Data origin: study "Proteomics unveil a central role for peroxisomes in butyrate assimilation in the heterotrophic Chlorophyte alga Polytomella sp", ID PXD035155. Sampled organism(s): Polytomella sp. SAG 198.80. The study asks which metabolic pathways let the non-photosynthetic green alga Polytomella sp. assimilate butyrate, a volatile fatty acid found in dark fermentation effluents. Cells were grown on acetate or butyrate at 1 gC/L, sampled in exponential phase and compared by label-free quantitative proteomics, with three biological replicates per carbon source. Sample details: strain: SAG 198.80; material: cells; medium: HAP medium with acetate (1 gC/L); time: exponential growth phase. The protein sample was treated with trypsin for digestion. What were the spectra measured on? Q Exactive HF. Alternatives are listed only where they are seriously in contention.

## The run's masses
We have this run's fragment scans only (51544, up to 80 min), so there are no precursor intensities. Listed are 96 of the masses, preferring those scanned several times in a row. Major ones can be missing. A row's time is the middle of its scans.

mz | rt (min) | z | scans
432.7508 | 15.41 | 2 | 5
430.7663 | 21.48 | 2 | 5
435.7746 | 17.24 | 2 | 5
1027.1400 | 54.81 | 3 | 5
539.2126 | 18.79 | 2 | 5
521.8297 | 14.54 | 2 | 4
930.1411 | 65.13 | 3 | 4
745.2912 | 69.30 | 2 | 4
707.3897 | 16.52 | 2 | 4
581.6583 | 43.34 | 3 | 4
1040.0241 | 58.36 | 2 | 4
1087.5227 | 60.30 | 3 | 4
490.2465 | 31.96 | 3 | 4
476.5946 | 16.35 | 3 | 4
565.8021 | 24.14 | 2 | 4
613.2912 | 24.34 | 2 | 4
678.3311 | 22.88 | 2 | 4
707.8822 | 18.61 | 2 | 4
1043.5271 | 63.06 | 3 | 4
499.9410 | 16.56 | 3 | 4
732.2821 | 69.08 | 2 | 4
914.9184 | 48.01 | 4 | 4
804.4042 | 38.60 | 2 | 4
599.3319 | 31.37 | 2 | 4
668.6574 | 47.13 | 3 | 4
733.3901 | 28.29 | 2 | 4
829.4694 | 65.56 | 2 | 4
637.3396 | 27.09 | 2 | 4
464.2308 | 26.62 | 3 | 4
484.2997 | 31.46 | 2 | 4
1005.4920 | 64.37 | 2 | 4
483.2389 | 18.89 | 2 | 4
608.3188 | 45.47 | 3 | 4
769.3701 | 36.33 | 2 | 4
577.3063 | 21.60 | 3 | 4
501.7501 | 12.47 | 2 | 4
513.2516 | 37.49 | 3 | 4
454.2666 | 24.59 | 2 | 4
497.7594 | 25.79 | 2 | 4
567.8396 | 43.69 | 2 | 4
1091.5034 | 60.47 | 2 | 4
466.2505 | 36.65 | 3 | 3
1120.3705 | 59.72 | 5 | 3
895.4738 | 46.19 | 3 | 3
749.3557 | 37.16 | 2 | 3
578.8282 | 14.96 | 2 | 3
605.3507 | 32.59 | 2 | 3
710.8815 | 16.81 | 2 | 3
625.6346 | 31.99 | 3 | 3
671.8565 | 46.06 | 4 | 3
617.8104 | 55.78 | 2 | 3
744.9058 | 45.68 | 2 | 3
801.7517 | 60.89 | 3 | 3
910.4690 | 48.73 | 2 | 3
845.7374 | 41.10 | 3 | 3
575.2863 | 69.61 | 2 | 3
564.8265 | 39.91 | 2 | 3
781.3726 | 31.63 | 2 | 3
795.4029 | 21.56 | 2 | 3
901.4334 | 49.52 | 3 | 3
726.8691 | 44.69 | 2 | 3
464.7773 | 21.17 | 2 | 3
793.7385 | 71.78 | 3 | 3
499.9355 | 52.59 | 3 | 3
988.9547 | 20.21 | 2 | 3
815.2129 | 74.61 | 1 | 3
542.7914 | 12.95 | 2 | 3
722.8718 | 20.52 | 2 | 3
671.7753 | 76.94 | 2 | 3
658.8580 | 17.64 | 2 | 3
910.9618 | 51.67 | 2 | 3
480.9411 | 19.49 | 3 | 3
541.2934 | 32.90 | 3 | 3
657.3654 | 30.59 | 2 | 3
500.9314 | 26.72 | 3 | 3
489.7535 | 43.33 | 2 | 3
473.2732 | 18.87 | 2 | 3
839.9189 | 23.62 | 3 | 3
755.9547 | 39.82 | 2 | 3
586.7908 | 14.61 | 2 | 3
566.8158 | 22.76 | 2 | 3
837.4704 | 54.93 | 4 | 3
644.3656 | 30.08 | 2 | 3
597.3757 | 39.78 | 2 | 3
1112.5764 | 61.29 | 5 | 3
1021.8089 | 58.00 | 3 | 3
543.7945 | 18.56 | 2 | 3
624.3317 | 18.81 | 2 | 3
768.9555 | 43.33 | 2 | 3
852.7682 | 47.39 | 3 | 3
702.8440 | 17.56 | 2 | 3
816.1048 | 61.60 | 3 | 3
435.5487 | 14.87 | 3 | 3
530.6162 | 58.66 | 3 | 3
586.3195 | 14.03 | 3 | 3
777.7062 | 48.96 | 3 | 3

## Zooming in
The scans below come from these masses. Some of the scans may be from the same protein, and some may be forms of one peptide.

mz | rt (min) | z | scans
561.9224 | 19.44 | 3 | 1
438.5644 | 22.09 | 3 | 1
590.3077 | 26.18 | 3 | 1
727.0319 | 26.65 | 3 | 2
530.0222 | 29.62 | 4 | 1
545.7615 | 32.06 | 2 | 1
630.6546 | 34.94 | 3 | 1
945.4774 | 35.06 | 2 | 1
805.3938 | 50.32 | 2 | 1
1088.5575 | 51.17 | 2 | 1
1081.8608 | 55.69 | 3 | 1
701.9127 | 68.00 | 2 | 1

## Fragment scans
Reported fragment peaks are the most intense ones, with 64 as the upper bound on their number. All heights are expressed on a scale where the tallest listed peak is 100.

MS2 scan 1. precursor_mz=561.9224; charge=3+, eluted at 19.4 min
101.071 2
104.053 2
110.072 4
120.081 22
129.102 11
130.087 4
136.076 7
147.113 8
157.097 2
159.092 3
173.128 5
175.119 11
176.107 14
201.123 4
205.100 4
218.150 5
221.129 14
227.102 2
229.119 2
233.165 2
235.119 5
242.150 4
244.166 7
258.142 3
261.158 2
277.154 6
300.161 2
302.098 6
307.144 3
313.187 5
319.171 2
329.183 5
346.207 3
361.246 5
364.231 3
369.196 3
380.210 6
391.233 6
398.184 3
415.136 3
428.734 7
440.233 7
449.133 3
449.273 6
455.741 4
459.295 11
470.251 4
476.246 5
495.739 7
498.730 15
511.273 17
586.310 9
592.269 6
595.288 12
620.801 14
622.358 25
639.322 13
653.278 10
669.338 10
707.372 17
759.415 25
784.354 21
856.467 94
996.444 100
Ions assigned:
- y1 +K, 147.113
- y2 +A, 218.150
- y3 +Q, 346.207
- y4 +L, 459.295
- y5 +Y, 622.358
- y6 +H, 759.415
- y6(2+), 380.210
- y7 +P, 856.467
- y7(2+), 428.734
- y10(2+) +GEM(+15.99), 595.288
- y1-H2O, 129.102
- y1-NH3, 130.087
- y2-NH3, 201.123
- y3-NH3, 329.183
- a2, 221.129
- internal-DGE, 302.098
- internal-LQA, 313.187
- internal-PHY, 398.184
- internal-DGEM(+15.99), 449.133
- internal-PHYLQ, 639.322
- imm. Q, 101.071
- imm. M, 104.053
- imm. H, 110.072
- imm. F, 120.081
- imm. Y, 136.076
Potential peptides:
1. FTMDGEM(+15.99)PHYLQAK	medium, 80%
2. FTM(+15.99)DGEMPHYLQAK	very low, 20%
The peaks do not settle the modification site.

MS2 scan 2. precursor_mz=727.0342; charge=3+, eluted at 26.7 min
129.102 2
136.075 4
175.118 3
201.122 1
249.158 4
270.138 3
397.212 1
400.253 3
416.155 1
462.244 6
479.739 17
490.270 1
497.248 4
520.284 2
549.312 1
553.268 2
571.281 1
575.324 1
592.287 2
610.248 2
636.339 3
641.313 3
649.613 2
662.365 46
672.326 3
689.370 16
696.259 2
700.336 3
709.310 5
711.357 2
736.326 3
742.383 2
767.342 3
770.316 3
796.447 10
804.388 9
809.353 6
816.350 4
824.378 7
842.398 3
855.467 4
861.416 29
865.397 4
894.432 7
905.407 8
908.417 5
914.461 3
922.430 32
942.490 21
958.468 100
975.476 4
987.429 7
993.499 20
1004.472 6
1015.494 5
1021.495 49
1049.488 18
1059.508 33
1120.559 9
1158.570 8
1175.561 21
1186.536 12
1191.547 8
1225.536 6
Ions assigned:
- y1 +R, 175.118
- y3 +WT, 462.244
- y4 +I, 575.324
- y5 +N, 689.370
- y6 +D, 804.388
- y7 +G, 861.416
- y8 +P, 958.468
- y8(2+), 479.739
- y9 +T, 1059.508
- y10 +V, 1158.570
- b5, 549.312
- b6 +S, 636.339
- b8 +NN(+0.98), 865.397
- b9 +G, 922.430
- b10 +V, 1021.495
- b11 +V, 1120.559
- y10-NH3(2+), 571.281
- b9-NH3, 905.407
- b10-NH3, 1004.472
- a9, 894.432
- a10, 993.499
- internal-VT, 201.122
Potential peptides:
1. ILANHSNN(+0.98)GVVTPGDNIWTR	medium, 75%
2. ILANHSN(+0.98)NGVVTPGDNIWTR	very low, 25%
The peaks do not settle the modification site.

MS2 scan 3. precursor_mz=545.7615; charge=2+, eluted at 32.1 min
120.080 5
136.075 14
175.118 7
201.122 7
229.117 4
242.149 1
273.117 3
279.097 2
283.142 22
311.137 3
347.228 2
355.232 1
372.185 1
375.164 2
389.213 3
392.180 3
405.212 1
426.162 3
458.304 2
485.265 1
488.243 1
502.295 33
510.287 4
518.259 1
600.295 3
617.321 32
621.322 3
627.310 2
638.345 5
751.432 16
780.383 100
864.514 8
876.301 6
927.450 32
Ions assigned:
- y1 +R, 175.118
- y3 +VD, 389.213
- y4 +I, 502.295
- y5 +D, 617.321
- y6 +Y, 780.383
- y7 +F, 927.450
- b2 +YF, 311.137
- y2-NH3, 273.117
- y3-NH3, 372.185
- y4-NH3, 485.265
- y5-NH3, 600.295
- a2, 283.142
- internal-DI-CO, 201.122
- internal-DI, 229.117
- internal-YD, 279.097
- internal-YDI, 392.180
- internal-FYD, 426.162
- imm. F, 120.080
- imm. Y, 136.075
Potential peptides:
1. YFYDIVDR	high, 99%

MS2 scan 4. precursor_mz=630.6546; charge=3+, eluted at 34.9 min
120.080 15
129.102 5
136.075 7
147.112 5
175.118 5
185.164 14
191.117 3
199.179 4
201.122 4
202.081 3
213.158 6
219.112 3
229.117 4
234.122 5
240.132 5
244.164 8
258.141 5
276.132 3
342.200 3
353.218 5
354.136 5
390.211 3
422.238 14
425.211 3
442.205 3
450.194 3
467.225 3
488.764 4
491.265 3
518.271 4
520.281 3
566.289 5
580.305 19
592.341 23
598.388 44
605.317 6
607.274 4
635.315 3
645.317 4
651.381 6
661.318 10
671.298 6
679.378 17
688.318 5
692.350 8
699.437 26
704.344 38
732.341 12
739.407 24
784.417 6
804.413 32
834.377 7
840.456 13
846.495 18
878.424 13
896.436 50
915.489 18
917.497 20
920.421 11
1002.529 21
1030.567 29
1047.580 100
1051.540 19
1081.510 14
Ions assigned:
- y1 +K, 147.112
- y3 +FQ, 422.238
- y5 +GI, 592.341
- y6 +F, 739.407
- y7 +T, 840.456
- y10 +GPG, 1051.540
- b5, 580.305
- b6 +V, 679.378
- b8 +C(+57.02)G, 896.436
- y1-H2O, 129.102
- y2-NH3, 258.141
- y9-H2O(2+), 488.764
- y13-H2O(2+), 704.344
- b8-H2O, 878.424
- a2, 199.179
- a6, 651.381
- internal-THD, 354.136
- internal-LTHD, 467.225
- imm. F, 120.080
Potential peptides:
1. LLTHDVC(+57.02)GPGTFGIFQK	high, 99%

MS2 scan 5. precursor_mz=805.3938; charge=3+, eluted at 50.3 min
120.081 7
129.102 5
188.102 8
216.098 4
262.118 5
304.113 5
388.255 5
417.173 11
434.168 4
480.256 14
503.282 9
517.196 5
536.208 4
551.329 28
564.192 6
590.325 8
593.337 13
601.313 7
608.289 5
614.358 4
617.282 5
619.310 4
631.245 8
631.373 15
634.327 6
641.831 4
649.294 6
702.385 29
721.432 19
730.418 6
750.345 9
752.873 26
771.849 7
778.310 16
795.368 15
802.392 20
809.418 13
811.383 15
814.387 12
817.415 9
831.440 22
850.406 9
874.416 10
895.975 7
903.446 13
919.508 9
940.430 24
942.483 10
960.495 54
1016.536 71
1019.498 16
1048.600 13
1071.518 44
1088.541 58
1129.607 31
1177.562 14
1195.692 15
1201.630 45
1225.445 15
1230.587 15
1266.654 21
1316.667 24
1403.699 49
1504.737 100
Ions assigned:
- y3 +LQK, 388.255
- y4 +D, 503.282
- y5 +K, 631.373
- y7 +EA, 831.440
- y8 +E, 960.495
- y9 +Q, 1088.541
- y10 +I, 1201.630
- y10(2+), 601.313
- y11 +D, 1316.667
- y12 +S, 1403.699
- y13 +T, 1504.737
- y13(2+), 752.873
- y14(2+) +L, 809.418
- b2 +NT, 216.098
- y1-H2O, 129.102
- y5-NH3, 614.358
- y8-H2O, 942.483
- y9-NH3, 1071.518
- b5-NH3, 517.196
- b6-NH3, 631.245
- b7-NH3, 778.310
- a2, 188.102
- internal-FN, 262.118
- internal-TSD, 304.113
- imm. F, 120.081
Potential peptides:
1. NTNGFNFLTSDIQEEAKDLQK picked at isotope +2	fairly high, 90%
2. NTN(+0.98)GFNFLTSDIQEEAKDLQK picked at isotope +1	very low, 5%
The extra dalton could be deamidation or an isotope peak.

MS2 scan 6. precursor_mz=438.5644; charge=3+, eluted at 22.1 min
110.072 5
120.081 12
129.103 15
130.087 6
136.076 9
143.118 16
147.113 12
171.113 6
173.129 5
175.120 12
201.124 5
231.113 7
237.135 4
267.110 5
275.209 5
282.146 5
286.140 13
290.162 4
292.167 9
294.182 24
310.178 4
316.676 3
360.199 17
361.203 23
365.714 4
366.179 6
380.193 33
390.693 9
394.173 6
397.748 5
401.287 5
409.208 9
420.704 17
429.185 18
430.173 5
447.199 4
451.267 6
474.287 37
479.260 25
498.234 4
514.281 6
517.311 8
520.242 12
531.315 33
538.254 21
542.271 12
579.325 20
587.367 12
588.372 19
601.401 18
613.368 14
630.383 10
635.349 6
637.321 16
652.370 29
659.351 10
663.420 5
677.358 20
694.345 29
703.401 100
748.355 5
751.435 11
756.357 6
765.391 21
Ions assigned:
- y1 +K, 147.113
- y2 +F, 294.182
- y3 +D, 409.208
- y4 +E, 538.254
- y5 +V, 637.321
- b3 +LEH, 380.193
- b4 +V, 479.260
- b6 +PT, 677.358
- y1-H2O, 129.103
- y1-NH3, 130.087
- y4-H2O, 520.242
- b6-H2O, 659.351
- a4, 451.267
- internal-EHV, 366.179
- imm. H, 110.072
- imm. F, 120.081
Potential peptides:
1. LEHVPTVEDFK	high, 99%

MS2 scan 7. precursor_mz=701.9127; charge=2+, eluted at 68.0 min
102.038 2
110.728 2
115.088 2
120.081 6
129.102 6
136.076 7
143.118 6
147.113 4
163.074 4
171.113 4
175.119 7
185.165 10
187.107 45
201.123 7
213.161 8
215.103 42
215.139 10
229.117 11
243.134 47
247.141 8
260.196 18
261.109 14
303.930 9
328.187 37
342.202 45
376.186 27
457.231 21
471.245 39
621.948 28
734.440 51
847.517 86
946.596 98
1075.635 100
Ions assigned:
- y1 +K, 147.113
- y2 +L, 260.196
- y6, 734.440
- y8 +VL, 946.596
- y9 +E, 1075.635
- b2 +DV, 215.103
- b3 +I, 328.187
- b4 +E, 457.231
- y1-H2O, 129.102
- a2, 187.107
- internal-VI-CO, 185.165
- internal-EV-CO, 201.123
- internal-VI, 213.161
- internal-IE-CO, 215.139
- internal-EV, 229.117
- internal-IE, 243.134
- internal-VF, 247.141
- internal-VIE, 342.202
- internal-EVF, 376.186
- internal-EVLE, 471.245
- imm. F, 120.081
Potential peptides:
1. DVIEVLEVFVLK	high, 99%

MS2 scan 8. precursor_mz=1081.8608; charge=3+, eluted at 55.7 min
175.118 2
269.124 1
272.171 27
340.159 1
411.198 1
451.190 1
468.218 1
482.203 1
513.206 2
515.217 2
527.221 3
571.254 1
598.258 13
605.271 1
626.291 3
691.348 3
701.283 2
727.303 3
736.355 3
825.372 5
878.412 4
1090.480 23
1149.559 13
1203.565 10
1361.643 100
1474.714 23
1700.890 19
Ions assigned:
- y1 +R, 175.118
- y2 +P, 272.171
- y6, 736.355
- y9 +HYI, 1149.559
- y11 +PD, 1361.643
- y12 +I, 1474.714
- y14 +II, 1700.890
- b5-H2O, 527.221
- b6-H2O, 598.258
- b7-NH3, 727.303
- b8-H2O, 825.372
- internal-GPN, 269.124
- internal-GPNA, 340.159
- internal-PNAQ, 411.198
- internal-PDHY, 513.206
- internal-PDHYI, 626.291
Potential peptides:
1. EFGPNAQVWDNEGVIIIPDHYIFTTDPR	fairly high, 90%

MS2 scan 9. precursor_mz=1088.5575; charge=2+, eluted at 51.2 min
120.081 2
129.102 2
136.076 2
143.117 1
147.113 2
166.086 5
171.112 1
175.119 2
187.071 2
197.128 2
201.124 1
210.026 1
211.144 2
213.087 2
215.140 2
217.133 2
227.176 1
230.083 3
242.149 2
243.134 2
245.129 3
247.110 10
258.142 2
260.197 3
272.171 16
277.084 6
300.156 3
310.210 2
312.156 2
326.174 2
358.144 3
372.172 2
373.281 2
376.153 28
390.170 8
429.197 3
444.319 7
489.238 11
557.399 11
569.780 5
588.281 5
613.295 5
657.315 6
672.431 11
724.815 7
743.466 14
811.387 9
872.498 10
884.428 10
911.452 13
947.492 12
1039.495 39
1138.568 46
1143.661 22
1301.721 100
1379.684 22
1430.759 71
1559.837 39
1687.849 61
Ions assigned:
- y1 +K, 147.113
- y2 +L, 260.197
- y3 +L, 373.281
- y4 +A, 444.319
- y5 +L, 557.399
- y6 +D, 672.431
- y7 +A, 743.466
- y8 +E, 872.498
- y11 +GTL, 1143.661
- y13 +GT, 1301.721
- y14 +E, 1430.759
- y17 +EGA, 1687.849
- b2 +VM(+15.99), 247.110
- b3 +E, 376.153
- b4 +L, 489.238
- y1-H2O, 129.102
- b3-CH4SO, 312.156
- b3-H2O, 358.144
- b8-CH4SO, 811.387
- internal-EG, 187.071
- internal-TL-H2O, 197.128
- internal-TL, 215.140
- internal-LL, 227.176
- internal-EL, 243.134
- internal-M(+15.99)E, 277.084
- internal-LEG, 300.156
- internal-M(+15.99)EL, 390.170
- internal-ELEG, 429.197
Potential peptides:
1. VM(+15.99)ELEGAEGTGTLEADLALLK	high, 99%

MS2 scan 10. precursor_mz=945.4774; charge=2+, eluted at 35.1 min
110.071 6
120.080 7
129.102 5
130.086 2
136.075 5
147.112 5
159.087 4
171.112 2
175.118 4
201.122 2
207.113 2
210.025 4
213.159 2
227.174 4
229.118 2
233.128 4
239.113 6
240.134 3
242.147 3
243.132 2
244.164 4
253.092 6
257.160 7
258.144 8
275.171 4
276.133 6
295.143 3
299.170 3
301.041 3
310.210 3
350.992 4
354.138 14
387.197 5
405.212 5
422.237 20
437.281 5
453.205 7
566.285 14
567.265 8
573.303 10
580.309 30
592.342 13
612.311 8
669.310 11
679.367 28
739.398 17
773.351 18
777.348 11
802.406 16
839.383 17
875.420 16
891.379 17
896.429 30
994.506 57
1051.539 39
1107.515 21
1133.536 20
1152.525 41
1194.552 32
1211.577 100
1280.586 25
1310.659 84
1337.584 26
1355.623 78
The same neutral mass as scan 4, in a different charge state and at about the same time. Recurring here: scan 4's b5, b6, b8, y1, y3, y5, y6 and y10.
Ions assigned:
- y1 +K, 147.112
- y2 +Q, 275.171
- y3 +F, 422.237
- y5 +GI, 592.342
- y6 +F, 739.398
- y10, 1051.539
- y11 +C(+57.02), 1211.577
- y12 +V, 1310.659
- b2 +LL, 227.174
- b5 +THD, 580.309
- b6 +V, 679.367
- b8 +C(+57.02)G, 896.429
- b13, 1355.623
- y1-H2O, 129.102
- y1-NH3, 130.086
- y2-H2O, 257.160
- y2-NH3, 258.144
- y3-NH3, 405.212
- y11-NH3, 1194.552
- y14-NH3(2+), 773.351
- b3-H2O, 310.210
- b11-H2O, 1133.536
- b11-H2O(2+), 567.265
- b12-H2O, 1280.586
- b13-H2O(2+), 669.310
- internal-GI, 171.112
- internal-TH, 239.113
- internal-HD, 253.092
- internal-FQ, 276.133
- internal-THD, 354.138
- internal-THDV, 453.205
- internal-PGTFGI, 573.303
- imm. H, 110.071
- imm. F, 120.080
Potential peptides:
1. LLTHDVC(+57.02)GPGTFGIFQK	high, 99%

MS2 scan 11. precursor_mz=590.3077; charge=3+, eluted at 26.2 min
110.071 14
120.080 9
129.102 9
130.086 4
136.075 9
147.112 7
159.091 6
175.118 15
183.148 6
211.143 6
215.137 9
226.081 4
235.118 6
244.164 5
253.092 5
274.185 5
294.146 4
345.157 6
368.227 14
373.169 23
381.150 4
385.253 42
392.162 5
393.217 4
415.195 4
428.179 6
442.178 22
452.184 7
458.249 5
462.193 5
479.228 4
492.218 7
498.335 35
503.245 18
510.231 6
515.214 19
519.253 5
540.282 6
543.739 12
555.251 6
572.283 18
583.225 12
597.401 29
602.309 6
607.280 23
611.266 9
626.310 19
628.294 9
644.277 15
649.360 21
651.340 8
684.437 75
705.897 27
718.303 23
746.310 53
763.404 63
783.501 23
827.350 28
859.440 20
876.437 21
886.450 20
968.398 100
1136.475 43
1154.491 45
Ions assigned:
- y1 +R, 175.118
- y3 +PI, 385.253
- y4 +I, 498.335
- y5 +V, 597.401
- y6 +S, 684.437
- y7 +V, 783.501
- y11(2+), 649.360
- y12(2+) +L, 705.897
- y13(2+) +D, 763.404
- y3-NH3, 368.227
- b2-H2O, 226.081
- b8-H2O, 968.398
- b10-H2O, 1154.491
- internal-NRED, 515.214
Potential peptides:
1. ENDLNREDVSVIPIR	high, 99%

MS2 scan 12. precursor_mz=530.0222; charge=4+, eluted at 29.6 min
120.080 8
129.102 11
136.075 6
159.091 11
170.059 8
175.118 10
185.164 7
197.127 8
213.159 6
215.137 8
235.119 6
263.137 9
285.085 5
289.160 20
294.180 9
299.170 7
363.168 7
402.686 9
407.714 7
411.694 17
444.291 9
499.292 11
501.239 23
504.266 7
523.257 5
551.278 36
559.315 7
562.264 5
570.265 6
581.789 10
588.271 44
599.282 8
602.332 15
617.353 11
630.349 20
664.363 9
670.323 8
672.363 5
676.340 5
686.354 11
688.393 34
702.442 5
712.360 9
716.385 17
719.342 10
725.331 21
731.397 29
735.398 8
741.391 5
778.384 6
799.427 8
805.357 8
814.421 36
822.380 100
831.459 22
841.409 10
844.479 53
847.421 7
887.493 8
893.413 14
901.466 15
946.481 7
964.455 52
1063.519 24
Ions assigned:
- y1 +R, 175.118
- y2 +N, 289.160
- y4 +PD, 501.239
- y5 +S, 588.271
- y6 +H, 725.331
- y6(2+), 363.168
- y7 +P, 822.380
- y7(2+), 411.694
- y8 +A, 893.413
- y9 +A, 964.455
- y10 +V, 1063.519
- y5-H2O, 570.265
- y7-NH3, 805.357
- y7-H2O(2+), 402.686
- y10-H2O(2+), 523.257
- b5-NH3, 599.282
- b6-NH3, 712.360
- b7-NH3, 841.409
- internal-PV, 197.127
- internal-PH, 235.119
- imm. W, 159.091
Potential peptides:
1. WDVSKLEPVVAAPHSPDNR	high, 99%

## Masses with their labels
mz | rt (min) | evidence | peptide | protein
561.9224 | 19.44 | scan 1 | FTMDGEM(+15.99)PHYLQAK (site uncertain) | Aconitase/3-isopropylmalate dehydratase large subunit alpha/beta/alpha domain-containing protein (A0A7S0YKB9)
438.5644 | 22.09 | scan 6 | LEHVPTVEDFK | SET domain-containing protein (A0A7S0YEG9)
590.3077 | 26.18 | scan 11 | ENDLNREDVSVIPIR | SET domain-containing protein (A0A7S0YEG9)
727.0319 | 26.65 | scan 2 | ILANHSNN(+0.98)GVVTPGDNIWTR (site uncertain) | Aconitase/3-isopropylmalate dehydratase large subunit alpha/beta/alpha domain-containing protein (A0A7S0YKB9)
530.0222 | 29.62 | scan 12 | WDVSKLEPVVAAPHSPDNR | Aconitase/3-isopropylmalate dehydratase large subunit alpha/beta/alpha domain-containing protein (A0A7S0YKB9)
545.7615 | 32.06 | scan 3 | YFYDIVDR | Aconitase/3-isopropylmalate dehydratase large subunit alpha/beta/alpha domain-containing protein (A0A7S0YKB9)
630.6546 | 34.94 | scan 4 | LLTHDVC(+57.02)GPGTFGIFQK | Aconitase/3-isopropylmalate dehydratase large subunit alpha/beta/alpha domain-containing protein (A0A7S0YKB9)
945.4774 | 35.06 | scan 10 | LLTHDVC(+57.02)GPGTFGIFQK | Aconitase/3-isopropylmalate dehydratase large subunit alpha/beta/alpha domain-containing protein (A0A7S0YKB9)
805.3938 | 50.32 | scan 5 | NTNGFNFLTSDIQEEAKDLQK picked at isotope +2 | Methyltransferase FkbM domain-containing protein (A0A7S0VJY9)
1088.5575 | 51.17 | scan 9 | VM(+15.99)ELEGAEGTGTLEADLALLK | SET domain-containing protein (A0A7S0YEG9)
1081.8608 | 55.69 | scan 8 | EFGPNAQVWDNEGVIIIPDHYIFTTDPR | Aconitase/3-isopropylmalate dehydratase large subunit alpha/beta/alpha domain-containing protein (A0A7S0YKB9)
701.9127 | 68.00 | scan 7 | DVIEVLEVFVLK | SET domain-containing protein (A0A7S0YEG9)

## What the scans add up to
- Scans 1, 2, 3, 4, 8, 10 and 12: 6 peptides of Aconitase/3-isopropylmalate dehydratase large subunit alpha/beta/alpha domain-containing protein (PPAR00522_LOCUS15009, A0A7S0YKB9, Polytomella parva). These scans cover residues 48-67, 71-115, 134-141, 214-227 and 314-332 of its 483 residues.
- Scans 6, 7, 9 and 11: 4 peptides of SET domain-containing protein (PPAR00522_LOCUS8263, A0A7S0YEG9, Polytomella parva). These scans cover residues 261-271, 438-449, 466-480 and 536-556 of its 617 residues.